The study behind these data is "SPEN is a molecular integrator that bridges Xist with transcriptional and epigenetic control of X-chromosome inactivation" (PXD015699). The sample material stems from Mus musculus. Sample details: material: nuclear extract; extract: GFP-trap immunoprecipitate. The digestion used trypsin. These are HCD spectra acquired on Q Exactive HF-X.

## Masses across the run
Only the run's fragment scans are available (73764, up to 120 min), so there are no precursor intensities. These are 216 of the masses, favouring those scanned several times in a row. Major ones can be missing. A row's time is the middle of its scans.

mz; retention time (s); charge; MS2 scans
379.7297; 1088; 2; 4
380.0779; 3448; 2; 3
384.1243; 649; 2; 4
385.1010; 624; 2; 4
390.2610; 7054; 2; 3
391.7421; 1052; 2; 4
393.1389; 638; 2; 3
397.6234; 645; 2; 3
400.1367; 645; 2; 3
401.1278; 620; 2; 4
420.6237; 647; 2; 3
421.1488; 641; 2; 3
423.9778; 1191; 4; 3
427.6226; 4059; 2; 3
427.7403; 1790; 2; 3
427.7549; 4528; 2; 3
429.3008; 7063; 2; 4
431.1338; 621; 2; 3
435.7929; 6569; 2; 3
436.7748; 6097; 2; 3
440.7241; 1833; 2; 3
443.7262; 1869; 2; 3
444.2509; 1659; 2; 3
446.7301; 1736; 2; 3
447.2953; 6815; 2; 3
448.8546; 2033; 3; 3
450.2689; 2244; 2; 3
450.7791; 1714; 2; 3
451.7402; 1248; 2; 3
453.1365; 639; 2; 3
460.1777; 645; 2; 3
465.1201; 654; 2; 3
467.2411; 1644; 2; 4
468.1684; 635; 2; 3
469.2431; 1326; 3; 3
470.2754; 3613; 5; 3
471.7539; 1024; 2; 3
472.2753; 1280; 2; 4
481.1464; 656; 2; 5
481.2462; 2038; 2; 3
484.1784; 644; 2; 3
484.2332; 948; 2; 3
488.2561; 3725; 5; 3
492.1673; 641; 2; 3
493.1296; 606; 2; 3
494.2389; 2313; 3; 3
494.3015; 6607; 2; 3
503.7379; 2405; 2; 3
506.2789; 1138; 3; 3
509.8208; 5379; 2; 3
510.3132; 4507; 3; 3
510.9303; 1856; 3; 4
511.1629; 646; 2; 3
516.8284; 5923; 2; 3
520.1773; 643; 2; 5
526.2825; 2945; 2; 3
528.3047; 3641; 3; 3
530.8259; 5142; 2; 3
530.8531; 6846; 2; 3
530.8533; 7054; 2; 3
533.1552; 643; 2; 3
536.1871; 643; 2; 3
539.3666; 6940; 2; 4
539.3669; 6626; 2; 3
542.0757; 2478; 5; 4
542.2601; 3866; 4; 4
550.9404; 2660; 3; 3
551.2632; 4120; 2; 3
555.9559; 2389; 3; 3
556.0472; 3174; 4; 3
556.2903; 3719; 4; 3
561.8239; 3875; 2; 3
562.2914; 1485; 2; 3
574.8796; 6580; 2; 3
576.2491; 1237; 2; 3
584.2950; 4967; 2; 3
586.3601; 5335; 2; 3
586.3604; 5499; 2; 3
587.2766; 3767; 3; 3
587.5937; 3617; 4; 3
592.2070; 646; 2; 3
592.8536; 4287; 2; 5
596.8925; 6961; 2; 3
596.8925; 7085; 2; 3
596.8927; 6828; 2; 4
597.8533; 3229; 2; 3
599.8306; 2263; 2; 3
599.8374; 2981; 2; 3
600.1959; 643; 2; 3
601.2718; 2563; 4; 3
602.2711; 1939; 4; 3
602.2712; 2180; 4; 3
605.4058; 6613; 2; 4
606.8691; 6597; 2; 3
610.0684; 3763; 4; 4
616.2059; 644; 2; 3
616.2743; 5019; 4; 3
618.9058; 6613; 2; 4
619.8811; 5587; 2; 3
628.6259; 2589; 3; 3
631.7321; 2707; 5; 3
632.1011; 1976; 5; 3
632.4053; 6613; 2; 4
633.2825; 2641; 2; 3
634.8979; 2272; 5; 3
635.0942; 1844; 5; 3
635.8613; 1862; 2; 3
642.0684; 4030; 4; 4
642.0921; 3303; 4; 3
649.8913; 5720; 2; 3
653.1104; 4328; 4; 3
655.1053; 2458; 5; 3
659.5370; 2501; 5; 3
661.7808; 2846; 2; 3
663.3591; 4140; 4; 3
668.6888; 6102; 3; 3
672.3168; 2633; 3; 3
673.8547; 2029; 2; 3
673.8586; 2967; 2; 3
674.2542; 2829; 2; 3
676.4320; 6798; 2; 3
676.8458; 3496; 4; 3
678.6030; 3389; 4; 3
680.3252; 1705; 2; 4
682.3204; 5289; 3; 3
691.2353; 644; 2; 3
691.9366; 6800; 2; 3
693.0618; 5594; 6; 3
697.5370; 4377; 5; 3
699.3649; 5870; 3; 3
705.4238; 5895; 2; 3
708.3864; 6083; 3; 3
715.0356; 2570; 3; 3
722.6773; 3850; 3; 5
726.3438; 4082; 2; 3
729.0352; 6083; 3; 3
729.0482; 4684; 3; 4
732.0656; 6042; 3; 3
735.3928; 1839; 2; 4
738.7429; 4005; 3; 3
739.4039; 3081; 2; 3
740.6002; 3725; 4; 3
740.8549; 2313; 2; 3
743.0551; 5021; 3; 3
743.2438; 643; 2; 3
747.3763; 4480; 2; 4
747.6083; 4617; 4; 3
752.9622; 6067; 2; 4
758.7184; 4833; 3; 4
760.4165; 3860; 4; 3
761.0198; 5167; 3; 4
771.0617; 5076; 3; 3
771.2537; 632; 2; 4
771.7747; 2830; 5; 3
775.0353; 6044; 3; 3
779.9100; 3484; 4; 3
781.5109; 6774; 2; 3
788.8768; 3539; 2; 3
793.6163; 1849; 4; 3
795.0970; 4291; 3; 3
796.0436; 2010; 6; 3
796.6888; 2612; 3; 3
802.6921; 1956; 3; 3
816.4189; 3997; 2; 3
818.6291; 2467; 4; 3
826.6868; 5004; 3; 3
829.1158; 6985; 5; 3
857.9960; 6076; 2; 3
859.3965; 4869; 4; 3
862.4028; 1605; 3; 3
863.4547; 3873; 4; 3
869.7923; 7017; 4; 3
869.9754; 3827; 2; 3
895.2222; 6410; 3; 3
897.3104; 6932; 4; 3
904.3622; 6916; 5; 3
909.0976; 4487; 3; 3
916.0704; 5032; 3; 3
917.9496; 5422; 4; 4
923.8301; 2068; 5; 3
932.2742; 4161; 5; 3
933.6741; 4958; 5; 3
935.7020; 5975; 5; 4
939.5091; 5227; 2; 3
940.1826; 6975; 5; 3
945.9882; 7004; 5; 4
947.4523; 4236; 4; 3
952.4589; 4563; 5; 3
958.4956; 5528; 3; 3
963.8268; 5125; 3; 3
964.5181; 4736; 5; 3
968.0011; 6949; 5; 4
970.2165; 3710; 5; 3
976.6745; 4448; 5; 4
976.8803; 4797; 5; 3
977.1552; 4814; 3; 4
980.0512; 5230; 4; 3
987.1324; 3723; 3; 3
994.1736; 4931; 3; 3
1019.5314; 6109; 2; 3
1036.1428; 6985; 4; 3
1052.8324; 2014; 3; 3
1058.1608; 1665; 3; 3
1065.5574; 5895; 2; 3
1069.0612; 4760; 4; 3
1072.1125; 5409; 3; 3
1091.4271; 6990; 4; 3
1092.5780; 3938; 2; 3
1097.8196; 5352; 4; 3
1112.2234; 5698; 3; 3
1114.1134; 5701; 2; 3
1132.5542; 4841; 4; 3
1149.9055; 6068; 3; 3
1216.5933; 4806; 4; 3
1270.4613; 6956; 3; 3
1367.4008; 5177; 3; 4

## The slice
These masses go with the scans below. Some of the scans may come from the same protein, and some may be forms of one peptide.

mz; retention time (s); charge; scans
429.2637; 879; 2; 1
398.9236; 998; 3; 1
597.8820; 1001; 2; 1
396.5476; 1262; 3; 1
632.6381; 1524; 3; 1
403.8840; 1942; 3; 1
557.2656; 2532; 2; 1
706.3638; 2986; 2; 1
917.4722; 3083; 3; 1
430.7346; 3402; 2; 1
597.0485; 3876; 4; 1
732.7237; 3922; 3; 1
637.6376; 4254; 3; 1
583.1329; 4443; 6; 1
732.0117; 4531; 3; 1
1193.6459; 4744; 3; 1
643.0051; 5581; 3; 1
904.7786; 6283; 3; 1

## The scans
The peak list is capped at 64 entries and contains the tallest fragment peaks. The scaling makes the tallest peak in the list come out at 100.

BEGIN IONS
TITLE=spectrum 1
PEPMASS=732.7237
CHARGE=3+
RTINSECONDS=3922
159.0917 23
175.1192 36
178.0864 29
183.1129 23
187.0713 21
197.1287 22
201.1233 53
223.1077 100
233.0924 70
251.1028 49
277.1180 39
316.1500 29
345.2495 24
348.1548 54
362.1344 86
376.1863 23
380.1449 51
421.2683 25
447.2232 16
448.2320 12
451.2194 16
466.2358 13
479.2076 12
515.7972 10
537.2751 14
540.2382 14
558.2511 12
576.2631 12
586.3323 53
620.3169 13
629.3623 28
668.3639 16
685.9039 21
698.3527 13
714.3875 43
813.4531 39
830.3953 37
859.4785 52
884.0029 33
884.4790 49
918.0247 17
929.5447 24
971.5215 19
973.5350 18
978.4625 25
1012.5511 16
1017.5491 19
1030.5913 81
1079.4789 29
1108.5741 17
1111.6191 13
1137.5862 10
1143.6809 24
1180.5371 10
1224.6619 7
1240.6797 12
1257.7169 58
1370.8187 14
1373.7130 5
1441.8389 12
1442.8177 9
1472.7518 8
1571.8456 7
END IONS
Fragment annotation: 345.25 [y3], 929.54 [y8], 1030.59 [y9], 515.80 [y9^2+], 1143.68 [y10], 1257.72 [y11], 629.36 [y11^2+], 685.90 [y12^2+], 1441.84 [y13], 859.48 [y15^2+], 973.54 [y17^2+], 251.10 [b2], 380.14 [b3], 1240.68 [y11-NH3], 233.09 [b2-H2O], 362.13 [b3-H2O], 223.11 [a2], 277.12 [internal-FE], 316.15 [internal-SEV], 348.15 [internal-FEA], 376.19 [internal-EVF], 447.22 [internal-VFEA]
Potential peptides:
1. YSEVFEAINITNNEKVVVK (very high)

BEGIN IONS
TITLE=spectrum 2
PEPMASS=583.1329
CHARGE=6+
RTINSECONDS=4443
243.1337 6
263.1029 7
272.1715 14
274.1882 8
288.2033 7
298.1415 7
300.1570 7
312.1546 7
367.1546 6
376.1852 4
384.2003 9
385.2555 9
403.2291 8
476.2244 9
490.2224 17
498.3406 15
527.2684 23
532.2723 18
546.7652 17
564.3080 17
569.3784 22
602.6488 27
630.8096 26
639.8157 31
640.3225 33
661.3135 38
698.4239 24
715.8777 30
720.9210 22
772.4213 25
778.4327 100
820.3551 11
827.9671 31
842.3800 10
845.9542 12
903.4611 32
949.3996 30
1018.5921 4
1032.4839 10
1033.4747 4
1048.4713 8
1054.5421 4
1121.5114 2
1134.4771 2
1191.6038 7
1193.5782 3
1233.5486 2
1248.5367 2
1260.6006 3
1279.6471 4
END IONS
Fragment annotation: 527.27 [y4], 715.88 [y11^2+], 772.42 [y12^2+], 845.95 [y13^2+], 564.31 [y13^3+], 903.46 [y14^2+], 602.65 [y14^3+], 384.20 [b3], 842.38 [b7], 490.22 [b8^2+], 546.77 [b9^2+], 639.82 [b11^2+], 1260.60 [b11-H2O], 630.81 [b11-H2O^2+], 298.14 [internal-PEA], 300.16 [internal-ALD], 376.19 [internal-LDF], 640.32 [b11^2+ 13C]
Potential peptides:
1. FVHSENQHLVSPEALDFLDKLLRYDHQSR (high)

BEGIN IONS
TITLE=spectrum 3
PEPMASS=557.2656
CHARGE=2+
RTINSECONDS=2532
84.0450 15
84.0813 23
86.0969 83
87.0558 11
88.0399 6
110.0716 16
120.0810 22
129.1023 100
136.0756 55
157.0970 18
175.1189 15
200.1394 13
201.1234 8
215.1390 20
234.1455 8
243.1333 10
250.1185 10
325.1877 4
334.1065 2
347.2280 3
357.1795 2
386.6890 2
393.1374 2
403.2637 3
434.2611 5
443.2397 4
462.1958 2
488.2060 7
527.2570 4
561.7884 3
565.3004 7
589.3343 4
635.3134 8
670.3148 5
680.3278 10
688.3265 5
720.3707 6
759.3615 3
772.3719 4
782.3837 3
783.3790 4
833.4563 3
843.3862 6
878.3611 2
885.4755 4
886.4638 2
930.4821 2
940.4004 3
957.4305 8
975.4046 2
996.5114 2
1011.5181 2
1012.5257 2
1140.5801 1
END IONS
Fragment annotation: 234.15 [y2], 347.23 [y3], 434.26 [y4], 565.30 [y5], 680.33 [y6], 843.39 [y7], 957.43 [y8], 157.10 [b2], 940.40 [y8-NH3], 129.10 [a2], 201.12 [internal-SL], 334.11 [internal-DMS], 393.14 [internal-NYD], 84.08 [imm(K-NH3)], 86.10 [imm(L/I)], 87.06 [imm(N)], 88.04 [imm(D)], 136.08 [imm(Y)]
Potential peptides:
1. GVNYDMSLSK (very high)
Likely also present: SREDLSAQPVQTKFPAYER, 4+, precursor 556.29. Ions: 175.12 [y1], 488.21 [b4], 635.31 [y5], 688.33 [b6], 759.36 [b7], 782.38 [y6], 1011.52 [y8]

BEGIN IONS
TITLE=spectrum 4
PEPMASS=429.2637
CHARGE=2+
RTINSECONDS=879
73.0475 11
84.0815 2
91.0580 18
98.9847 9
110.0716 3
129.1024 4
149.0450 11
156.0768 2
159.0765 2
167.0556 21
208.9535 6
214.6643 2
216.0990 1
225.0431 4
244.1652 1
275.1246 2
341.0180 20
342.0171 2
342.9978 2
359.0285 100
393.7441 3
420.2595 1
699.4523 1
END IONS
Fragment annotation: 244.17 [y2], 699.45 [y7], 393.74 [y8^2+], 159.08 [b2], 216.10 [b3], 129.10 [y1-H2O], 420.26 [prec-H2O^2+], 84.08 [imm(K-NH3)]
Potential peptides:
1. ASGAAKKPK (high)

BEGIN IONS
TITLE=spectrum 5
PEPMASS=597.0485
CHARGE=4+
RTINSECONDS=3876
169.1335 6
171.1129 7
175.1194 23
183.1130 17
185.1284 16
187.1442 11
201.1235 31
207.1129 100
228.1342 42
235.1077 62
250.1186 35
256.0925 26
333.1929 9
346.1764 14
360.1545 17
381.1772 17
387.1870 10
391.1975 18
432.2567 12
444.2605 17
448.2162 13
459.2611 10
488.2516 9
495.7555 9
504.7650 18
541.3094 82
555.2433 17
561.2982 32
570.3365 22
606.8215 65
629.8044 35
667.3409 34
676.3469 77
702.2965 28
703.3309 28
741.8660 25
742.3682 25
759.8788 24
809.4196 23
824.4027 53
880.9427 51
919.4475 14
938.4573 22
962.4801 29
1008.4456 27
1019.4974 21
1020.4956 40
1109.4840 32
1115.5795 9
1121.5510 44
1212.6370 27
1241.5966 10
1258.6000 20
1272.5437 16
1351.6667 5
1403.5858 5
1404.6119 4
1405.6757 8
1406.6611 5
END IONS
Fragment annotation: 175.12 [y1], 432.26 [y3], 561.30 [y4], 919.45 [y7], 1020.50 [y8], 1121.55 [y9], 1258.60 [y10], 629.80 [y10^2+], 1405.68 [y11], 703.33 [y11^2+], 759.88 [y12^2+], 824.40 [y13^2+], 880.94 [y14^2+], 962.48 [y15^2+], 1019.50 [y16^2+], 235.11 [b2], 207.11 [a2], 185.13 [internal-AL], 228.13 [internal-LN], 387.19 [internal-EKE], 391.20 [internal-LNY]
Potential peptides:
1. YALNYLELFHTTTEQEKER (very high)

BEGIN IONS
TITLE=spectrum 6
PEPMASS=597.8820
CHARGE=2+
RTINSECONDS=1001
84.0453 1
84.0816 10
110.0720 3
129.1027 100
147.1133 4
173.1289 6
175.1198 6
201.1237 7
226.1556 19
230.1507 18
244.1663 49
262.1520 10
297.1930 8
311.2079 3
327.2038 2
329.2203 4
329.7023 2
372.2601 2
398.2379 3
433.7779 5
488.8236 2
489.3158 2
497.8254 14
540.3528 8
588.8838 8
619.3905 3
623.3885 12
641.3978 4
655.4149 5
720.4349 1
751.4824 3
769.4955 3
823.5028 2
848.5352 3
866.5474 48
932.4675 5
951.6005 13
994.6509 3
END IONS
Fragment annotation: 147.11 [y1], 244.17 [y2], 372.26 [y3], 540.35 [y5], 641.40 [y6], 769.50 [y7], 866.55 [y8], 433.78 [y8^2+], 994.65 [y9], 497.83 [y9^2+], 201.12 [b2], 329.22 [b3], 655.41 [b6], 823.50 [b8], 951.60 [b9], 129.10 [y1-H2O], 226.16 [y2-H2O], 623.39 [y6-H2O], 751.48 [y7-H2O], 848.54 [y8-H2O], 488.82 [y9-H2O^2+], 489.32 [y9-NH3^2+], 311.21 [b3-H2O], 173.13 [a2], 588.88 [prec-H2O^2+], 230.15 [internal-TK], 297.19 [internal-PAK], 327.20 [internal-TKP], 398.24 [internal-KTPA], 84.08 [imm(K-NH3)]
Potential peptides:
1. VTKPKTPAKPK (very high)

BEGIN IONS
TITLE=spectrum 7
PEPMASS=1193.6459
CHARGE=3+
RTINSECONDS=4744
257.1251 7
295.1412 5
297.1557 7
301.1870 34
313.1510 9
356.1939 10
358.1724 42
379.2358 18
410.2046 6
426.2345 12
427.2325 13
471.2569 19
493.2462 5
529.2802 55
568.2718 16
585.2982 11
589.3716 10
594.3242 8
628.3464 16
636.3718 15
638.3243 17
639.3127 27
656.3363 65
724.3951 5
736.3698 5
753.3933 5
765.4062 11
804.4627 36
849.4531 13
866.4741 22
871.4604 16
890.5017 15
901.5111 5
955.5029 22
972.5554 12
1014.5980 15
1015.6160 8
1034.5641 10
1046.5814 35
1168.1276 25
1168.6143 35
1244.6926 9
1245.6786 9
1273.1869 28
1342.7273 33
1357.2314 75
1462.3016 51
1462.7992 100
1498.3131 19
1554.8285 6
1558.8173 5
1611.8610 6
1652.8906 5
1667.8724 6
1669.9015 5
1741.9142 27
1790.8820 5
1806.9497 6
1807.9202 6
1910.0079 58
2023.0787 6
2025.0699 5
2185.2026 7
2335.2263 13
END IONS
Fragment annotation: 301.19 [y3], 529.28 [y5], 628.35 [y6], 765.41 [y7], 1046.58 [y10], 1245.68 [y12], 1342.73 [y13], 1741.91 [y17], 871.46 [y17^2+], 1910.01 [y19], 955.50 [y19^2+], 2023.08 [y20], 2335.23 [y23], 1168.13 [y23^2+], 1273.19 [y25^2+], 1357.23 [y27^2+], 1462.30 [y29^2+], 1554.83 [y31^2+], 358.17 [b3], 471.26 [b4], 585.30 [b5], 656.34 [b6], 753.39 [b7], 866.47 [b8], 1034.56 [b10], 1244.69 [b12], 568.27 [b5-NH3], 638.32 [b6-H2O], 639.31 [b6-NH3], 736.37 [b7-NH3], 849.45 [b8-NH3], 1652.89 [b16-NH3], 257.13 [internal-QQ], 295.14 [internal-PSQ-H2O], 297.16 [internal-QPA], 313.15 [internal-PSQ], 356.19 [internal-QLN], 379.24 [internal-APIP], 426.23 [internal-LPSQ], 427.23 [internal-QLNA], 589.37 [internal-PIPAPL], 594.32 [internal-PSQLPA], 636.37 [internal-PLPSQL], 1462.80 [y29^2+ 13C]
Potential peptides:
1. TQQLNAPIPAPLPSQLPAPSSQPAQPALHVPMPGK (very high)

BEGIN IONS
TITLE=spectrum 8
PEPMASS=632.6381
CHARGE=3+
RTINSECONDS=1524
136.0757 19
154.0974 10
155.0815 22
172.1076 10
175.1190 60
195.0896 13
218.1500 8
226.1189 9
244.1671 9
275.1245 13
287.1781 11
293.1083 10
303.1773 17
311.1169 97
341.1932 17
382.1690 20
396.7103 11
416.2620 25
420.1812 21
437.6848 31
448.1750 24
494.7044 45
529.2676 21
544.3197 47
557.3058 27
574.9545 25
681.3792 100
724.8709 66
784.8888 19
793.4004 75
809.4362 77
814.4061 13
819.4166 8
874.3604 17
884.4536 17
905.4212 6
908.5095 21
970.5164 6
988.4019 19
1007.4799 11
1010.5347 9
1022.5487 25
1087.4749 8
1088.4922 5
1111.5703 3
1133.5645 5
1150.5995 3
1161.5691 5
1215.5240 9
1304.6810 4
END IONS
Fragment annotation: 175.12 [y1], 303.18 [y2], 416.26 [y3], 544.32 [y4], 681.38 [y5], 341.19 [y5^2+], 809.44 [y6], 908.51 [y7], 1022.55 [y8], 1150.60 [y9], 1304.68 [y11], 724.87 [y13^2+], 793.40 [y14^2+], 529.27 [y14^3+], 574.95 [y15^3+], 311.12 [b2], 448.18 [b3], 874.36 [b8], 437.68 [b8^2+], 988.40 [b9], 494.70 [b9^2+], 1087.47 [b10], 1215.52 [b11], 396.71 [y6-NH3^2+], 784.89 [y14-NH3^2+], 293.11 [b2-H2O], 420.18 [a3], 155.08 [internal-GP], 195.09 [internal-HG], 226.12 [internal-PQ], 275.12 [internal-HH]
Potential peptides:
1. [Acetyl]-MHHGSGPQNVQHQLQR (very high)

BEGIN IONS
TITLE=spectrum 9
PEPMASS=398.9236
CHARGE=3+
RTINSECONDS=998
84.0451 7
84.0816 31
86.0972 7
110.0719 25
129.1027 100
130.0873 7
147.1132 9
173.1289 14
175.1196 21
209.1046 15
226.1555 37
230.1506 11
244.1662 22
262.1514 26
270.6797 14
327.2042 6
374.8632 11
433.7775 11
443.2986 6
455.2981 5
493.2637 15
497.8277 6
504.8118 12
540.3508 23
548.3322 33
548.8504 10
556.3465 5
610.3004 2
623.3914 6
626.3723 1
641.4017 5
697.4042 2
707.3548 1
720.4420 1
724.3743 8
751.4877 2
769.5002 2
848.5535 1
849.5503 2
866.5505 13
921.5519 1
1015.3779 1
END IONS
The same neutral mass as scan 6, in a different charge state and at about the same time. Recurring here: that scan's y1, y2, y5, y6, y7, y8, y8^2+ and y9^2+.
Fragment annotation: 147.11 [y1], 244.17 [y2], 443.30 [y4], 540.35 [y5], 270.68 [y5^2+], 641.40 [y6], 769.50 [y7], 866.55 [y8], 433.78 [y8^2+], 497.83 [y9^2+], 129.10 [y1-H2O], 130.09 [y1-NH3], 226.16 [y2-H2O], 623.39 [y6-H2O], 751.49 [y7-H2O], 173.13 [a2], 327.20 [internal-TKP], 455.30 [internal-TKPK], 84.08 [imm(K-NH3)]
Potential peptides:
1. VTKPKTPAKPK (very high)

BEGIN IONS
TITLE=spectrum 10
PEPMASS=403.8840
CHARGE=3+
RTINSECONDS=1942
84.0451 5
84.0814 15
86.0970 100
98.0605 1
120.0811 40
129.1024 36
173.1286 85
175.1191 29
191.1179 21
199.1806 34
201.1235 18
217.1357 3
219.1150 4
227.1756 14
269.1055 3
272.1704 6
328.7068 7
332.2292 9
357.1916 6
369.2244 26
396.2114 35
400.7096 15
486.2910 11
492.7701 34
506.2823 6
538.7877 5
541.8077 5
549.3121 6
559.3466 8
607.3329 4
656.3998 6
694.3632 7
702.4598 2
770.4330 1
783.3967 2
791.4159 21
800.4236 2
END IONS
Fragment annotation: 175.12 [y1], 272.17 [y2], 369.22 [y3], 506.28 [y4], 607.33 [y5], 694.36 [y6], 791.42 [y7], 396.21 [y7^2+], 201.12 [b2], 173.13 [a2], 191.12 [internal-AF-CO], 219.12 [internal-AF], 120.08 [imm(F)]
Potential peptides:
1. TVAFPSTHPPR (very high)

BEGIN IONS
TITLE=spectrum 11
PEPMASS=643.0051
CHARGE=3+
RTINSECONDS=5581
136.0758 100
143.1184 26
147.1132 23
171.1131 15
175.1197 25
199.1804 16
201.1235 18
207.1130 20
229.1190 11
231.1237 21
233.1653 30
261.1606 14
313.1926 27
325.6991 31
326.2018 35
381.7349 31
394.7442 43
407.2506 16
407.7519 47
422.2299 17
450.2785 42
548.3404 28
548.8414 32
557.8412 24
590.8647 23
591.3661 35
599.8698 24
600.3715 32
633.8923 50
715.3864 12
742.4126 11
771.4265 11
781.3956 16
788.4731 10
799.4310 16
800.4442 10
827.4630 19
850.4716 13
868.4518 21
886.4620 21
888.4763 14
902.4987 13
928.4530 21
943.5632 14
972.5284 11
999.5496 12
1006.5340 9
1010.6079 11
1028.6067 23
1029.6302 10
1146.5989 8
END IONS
Fragment annotation: 147.11 [y1], 781.40 [y6], 928.45 [y7], 799.43 [b7], 886.46 [b8], 999.55 [b9], 1146.60 [b10], 868.45 [b8-H2O]
Potential peptides:
1. RDSVLIDSLFIMDQFK (high)

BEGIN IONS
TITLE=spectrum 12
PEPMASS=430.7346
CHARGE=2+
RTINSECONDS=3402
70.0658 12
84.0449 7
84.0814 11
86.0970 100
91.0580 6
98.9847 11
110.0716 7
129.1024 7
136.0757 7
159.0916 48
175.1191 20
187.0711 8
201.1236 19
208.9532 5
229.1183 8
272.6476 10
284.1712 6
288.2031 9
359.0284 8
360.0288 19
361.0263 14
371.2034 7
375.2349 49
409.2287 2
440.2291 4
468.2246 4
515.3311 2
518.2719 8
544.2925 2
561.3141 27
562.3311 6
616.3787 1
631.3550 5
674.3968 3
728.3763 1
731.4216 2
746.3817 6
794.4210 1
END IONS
Fragment annotation: 175.12 [y1], 288.20 [y2], 375.23 [y3], 561.31 [y4], 674.40 [y5], 731.42 [y6], 187.07 [b2], 544.29 [y4-NH3], 272.65 [y4-NH3^2+], 468.22 [b4-H2O], 201.12 [internal-SL], 84.04 [imm(E-H2O)], 86.10 [imm(L/I)], 159.09 [imm(W)]
Potential peptides:
1. EGLWSLR (very high)

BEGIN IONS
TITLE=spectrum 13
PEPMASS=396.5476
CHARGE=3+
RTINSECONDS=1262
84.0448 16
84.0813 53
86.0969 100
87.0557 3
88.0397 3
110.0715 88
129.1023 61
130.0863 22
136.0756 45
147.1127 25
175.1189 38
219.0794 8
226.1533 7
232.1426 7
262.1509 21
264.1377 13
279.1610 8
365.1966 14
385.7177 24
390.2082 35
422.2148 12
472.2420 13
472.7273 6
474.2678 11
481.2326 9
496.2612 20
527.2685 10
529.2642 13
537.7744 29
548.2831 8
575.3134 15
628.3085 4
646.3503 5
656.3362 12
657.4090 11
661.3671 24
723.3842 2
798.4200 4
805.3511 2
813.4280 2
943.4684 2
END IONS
Fragment annotation: 175.12 [y1], 262.15 [y2], 390.21 [y3], 527.27 [y4], 264.14 [y4^2+], 805.35 [y6], 481.23 [y7^2+], 537.77 [y8^2+], 661.37 [b5], 798.42 [b6], 529.26 [y8-NH3^2+], 548.28 [internal-LRYD], 84.04 [imm(Q-NH3)], 86.10 [imm(L/I)], 88.04 [imm(D)], 110.07 [imm(H)], 136.08 [imm(Y)]
Potential peptides:
1. LLRYDHQSR (very high)

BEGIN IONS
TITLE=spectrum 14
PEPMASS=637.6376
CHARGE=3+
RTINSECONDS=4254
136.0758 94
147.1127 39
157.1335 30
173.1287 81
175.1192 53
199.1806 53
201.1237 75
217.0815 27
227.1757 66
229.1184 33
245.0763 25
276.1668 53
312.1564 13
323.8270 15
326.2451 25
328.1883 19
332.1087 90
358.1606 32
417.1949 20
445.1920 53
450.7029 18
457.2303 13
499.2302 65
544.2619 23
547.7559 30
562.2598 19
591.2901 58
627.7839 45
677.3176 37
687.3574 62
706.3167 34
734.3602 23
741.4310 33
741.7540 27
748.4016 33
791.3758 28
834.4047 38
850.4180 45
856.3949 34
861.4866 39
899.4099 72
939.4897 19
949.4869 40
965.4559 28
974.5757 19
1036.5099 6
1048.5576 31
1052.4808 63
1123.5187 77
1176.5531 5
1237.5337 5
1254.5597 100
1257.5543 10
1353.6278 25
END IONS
Fragment annotation: 175.12 [y1], 276.17 [y2], 591.29 [y4], 706.32 [y5], 834.40 [y6], 965.46 [y7], 1052.48 [y8], 1123.52 [y9], 562.26 [y9^2+], 1254.56 [y10], 627.78 [y10^2+], 1353.63 [y11], 677.32 [y11^2+], 791.38 [y13^2+], 899.41 [y15^2+], 201.12 [b2], 445.19 [b4], 1237.53 [y10-NH3], 312.16 [b3-H2O], 173.13 [a2], 417.19 [a4], 217.08 [internal-SE], 229.12 [internal-DL], 245.08 [internal-ED], 328.19 [internal-DLV], 332.11 [internal-SED], 358.16 [internal-EDL], 457.23 [internal-EDLV]
Potential peptides:
1. ISEDLVMASMKDWETR (very high)

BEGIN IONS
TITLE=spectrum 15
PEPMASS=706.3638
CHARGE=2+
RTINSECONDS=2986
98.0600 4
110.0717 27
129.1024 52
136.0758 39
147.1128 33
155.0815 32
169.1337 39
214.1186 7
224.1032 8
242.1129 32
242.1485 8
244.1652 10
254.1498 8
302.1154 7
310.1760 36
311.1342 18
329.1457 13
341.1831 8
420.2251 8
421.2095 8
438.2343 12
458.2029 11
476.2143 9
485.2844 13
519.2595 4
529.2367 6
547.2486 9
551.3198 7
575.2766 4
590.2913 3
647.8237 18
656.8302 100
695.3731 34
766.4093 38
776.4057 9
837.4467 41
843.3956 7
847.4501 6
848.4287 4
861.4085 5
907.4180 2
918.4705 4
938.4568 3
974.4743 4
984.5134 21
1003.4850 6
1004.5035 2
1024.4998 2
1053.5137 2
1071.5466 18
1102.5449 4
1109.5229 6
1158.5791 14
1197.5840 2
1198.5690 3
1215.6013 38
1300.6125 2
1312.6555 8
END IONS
Fragment annotation: 147.11 [y1], 310.18 [y2], 438.23 [y3], 551.32 [y4], 695.37 [y6], 766.41 [y7], 837.45 [y8], 984.51 [y9], 1071.55 [y10], 1158.58 [y11], 1215.60 [y12], 1312.66 [y13], 656.83 [y13^2+], 254.15 [b3], 341.18 [b4], 575.28 [b6], 861.41 [b10], 1102.54 [b12], 129.10 [y1-H2O], 420.23 [y3-H2O], 421.21 [y3-NH3], 1197.58 [y12-H2O], 1198.57 [y12-NH3], 647.82 [y13-H2O^2+], 843.40 [b10-H2O], 169.13 [a2], 155.08 [internal-PG], 224.10 [internal-PGS-H2O], 242.11 [internal-PGS], 242.15 [internal-LQ], 329.15 [internal-PGSS], 476.21 [internal-PGSSF], 547.25 [internal-PGSSFA], 136.08 [imm(Y)]
Potential peptides:
1. VPGSSFAAGSLQYK (very high)

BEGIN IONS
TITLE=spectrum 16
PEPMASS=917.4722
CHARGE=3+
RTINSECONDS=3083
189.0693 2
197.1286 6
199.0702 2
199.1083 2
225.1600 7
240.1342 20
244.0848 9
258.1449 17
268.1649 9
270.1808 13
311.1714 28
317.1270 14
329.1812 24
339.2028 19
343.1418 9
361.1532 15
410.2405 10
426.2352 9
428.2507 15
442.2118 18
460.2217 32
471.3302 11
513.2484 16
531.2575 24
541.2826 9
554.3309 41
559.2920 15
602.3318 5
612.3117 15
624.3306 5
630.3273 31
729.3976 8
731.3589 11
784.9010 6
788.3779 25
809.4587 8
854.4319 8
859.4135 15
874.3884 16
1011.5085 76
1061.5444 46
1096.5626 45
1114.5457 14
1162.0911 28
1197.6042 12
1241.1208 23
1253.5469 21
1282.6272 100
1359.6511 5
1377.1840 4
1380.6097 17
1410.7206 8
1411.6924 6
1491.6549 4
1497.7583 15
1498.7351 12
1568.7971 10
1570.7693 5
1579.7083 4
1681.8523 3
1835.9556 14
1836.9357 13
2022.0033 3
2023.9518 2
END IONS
Fragment annotation: 731.36 [y6], 788.38 [y7], 859.41 [y8], 1114.55 [y11], 1282.63 [y13], 1410.72 [y14], 1497.76 [y15], 1568.80 [y16], 784.90 [y16^2+], 1835.96 [y19], 2022.00 [y21], 1011.51 [y21^2+], 1096.56 [y23^2+], 1162.09 [y24^2+], 1197.60 [y25^2+], 1241.12 [y26^2+], 270.18 [b3], 428.25 [b5], 559.29 [b6], 630.33 [b7], 729.40 [b8], 258.14 [y2-H2O], 339.20 [b4-H2O], 410.24 [b5-H2O], 541.28 [b6-H2O], 612.31 [b7-H2O], 602.33 [a7], 199.11 [internal-PT], 240.13 [internal-PAA], 268.16 [internal-PGL], 329.18 [internal-AVSA], 361.15 [internal-SAMA], 426.24 [internal-PGLAS], 554.33 [internal-PGLASK]
Potential peptides:
1. VAVSAMAVGEPGLASKPASPAAGPTQEEK (very high)

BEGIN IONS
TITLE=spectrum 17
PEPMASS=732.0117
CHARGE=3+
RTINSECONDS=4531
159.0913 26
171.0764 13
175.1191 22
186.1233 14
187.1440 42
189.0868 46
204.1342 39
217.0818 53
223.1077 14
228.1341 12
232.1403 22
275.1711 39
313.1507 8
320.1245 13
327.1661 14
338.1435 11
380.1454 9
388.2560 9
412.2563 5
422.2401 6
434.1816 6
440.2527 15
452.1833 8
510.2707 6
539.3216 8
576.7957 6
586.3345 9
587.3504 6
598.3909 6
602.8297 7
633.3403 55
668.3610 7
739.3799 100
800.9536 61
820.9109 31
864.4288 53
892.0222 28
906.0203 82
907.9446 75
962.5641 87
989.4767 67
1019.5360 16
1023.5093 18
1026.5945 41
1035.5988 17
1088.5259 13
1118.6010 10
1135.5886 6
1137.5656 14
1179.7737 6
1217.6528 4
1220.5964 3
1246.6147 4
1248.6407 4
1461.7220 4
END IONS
Fragment annotation: 175.12 [y1], 232.14 [y2], 576.80 [y9^2+], 633.34 [y10^2+], 739.38 [y12^2+], 820.91 [y13^2+], 864.43 [y14^2+], 907.94 [y15^2+], 989.48 [y16^2+], 217.08 [b2], 380.15 [b3], 1248.64 [y10-NH3], 189.09 [a2], 228.13 [internal-IN]
Potential peptides:
1. SEYSSYPDINFNRLFEGR (very high)

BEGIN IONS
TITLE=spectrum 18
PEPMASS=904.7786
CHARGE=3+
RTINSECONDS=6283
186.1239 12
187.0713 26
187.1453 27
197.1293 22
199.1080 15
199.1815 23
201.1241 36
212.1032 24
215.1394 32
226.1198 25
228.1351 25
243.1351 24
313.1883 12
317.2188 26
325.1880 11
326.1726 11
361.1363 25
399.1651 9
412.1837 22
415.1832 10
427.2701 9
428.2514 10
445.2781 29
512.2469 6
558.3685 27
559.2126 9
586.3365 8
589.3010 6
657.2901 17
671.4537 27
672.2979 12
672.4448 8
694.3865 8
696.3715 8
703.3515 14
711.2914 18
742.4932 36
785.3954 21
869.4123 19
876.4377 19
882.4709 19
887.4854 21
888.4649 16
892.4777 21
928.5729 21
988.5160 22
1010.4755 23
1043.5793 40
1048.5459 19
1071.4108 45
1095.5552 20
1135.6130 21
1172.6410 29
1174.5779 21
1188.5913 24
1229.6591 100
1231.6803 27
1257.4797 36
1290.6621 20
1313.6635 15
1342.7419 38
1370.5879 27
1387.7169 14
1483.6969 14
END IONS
Fragment annotation: 317.22 [y3], 445.28 [y4], 558.37 [y5], 671.45 [y6], 742.49 [y7], 928.57 [y8], 1043.58 [y9], 1172.64 [y10], 1229.66 [y11], 1342.74 [y12], 361.14 [b4], 657.29 [b7], 1071.41 [b11], 1257.48 [b12], 1370.59 [b13], 1483.70 [b14], 427.27 [y4-H2O], 428.25 [y4-NH3], 313.19 [internal-LQA], 399.17 [internal-PDW], 412.18 [internal-PAQD], 415.18 [internal-IGED]
Potential peptides:
1. SSGEPAQDSPDWLIGEDWALLQAVK (very high)

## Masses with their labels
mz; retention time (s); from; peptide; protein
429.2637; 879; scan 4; ASGAAKKPK; H1-1
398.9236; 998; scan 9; VTKPKTPAKPK; H1-1
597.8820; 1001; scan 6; VTKPKTPAKPK; H1-1
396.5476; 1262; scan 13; LLRYDHQSR; Csnk2a1
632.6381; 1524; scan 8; [Acetyl]-MHHGSGPQNVQHQLQR; Ep400
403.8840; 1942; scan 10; TVAFPSTHPPR; Ep400
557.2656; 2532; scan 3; GVNYDMSLSK; Ep400
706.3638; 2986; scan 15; VPGSSFAAGSLQYK; Ep400
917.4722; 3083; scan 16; VAVSAMAVGEPGLASKPASPAAGPTQEEK; Ep400
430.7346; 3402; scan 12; EGLWSLR; Ep400
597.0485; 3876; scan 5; YALNYLELFHTTTEQEKER; Ep400
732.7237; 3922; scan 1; YSEVFEAINITNNEKVVVK; Csnk2a1
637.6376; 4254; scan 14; ISEDLVMASMKDWETR; Ep400
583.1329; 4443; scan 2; FVHSENQHLVSPEALDFLDKLLRYDHQSR; Csnk2a1
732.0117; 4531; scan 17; SEYSSYPDINFNRLFEGR; Parg
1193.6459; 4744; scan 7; TQQLNAPIPAPLPSQLPAPSSQPAQPALHVPMPGK; Ep400
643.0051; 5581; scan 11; RDSVLIDSLFIMDQFK; Ep400
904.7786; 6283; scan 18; SSGEPAQDSPDWLIGEDWALLQAVK; Ep400

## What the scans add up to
- Scans 1, 2 and 13: 3 peptides of Casein kinase II subunit alpha (Csnk2a1, Q60737). These scans cover residues 50-68 and 284-312 of its 391 residues.
- Scans 3, 5, 7, 8, 10, 11, 12, 14, 15, 16 and 18: 11 peptides of E1A-binding protein p400 (Ep400, Q8CHI8). These scans cover residues 1-16, 630-664, 790-796, 1026-1041, 1377-1390, 1476-1486, 1632-1660, 1717-1726, 2081-2115 and 2273-2297 of its 3072 residues.
- Scans 4, 6 and 9: 2 peptides of Histone H1.1 (H1-1, P43275). These scans cover residues 128-136 and 196-206 of its 213 residues.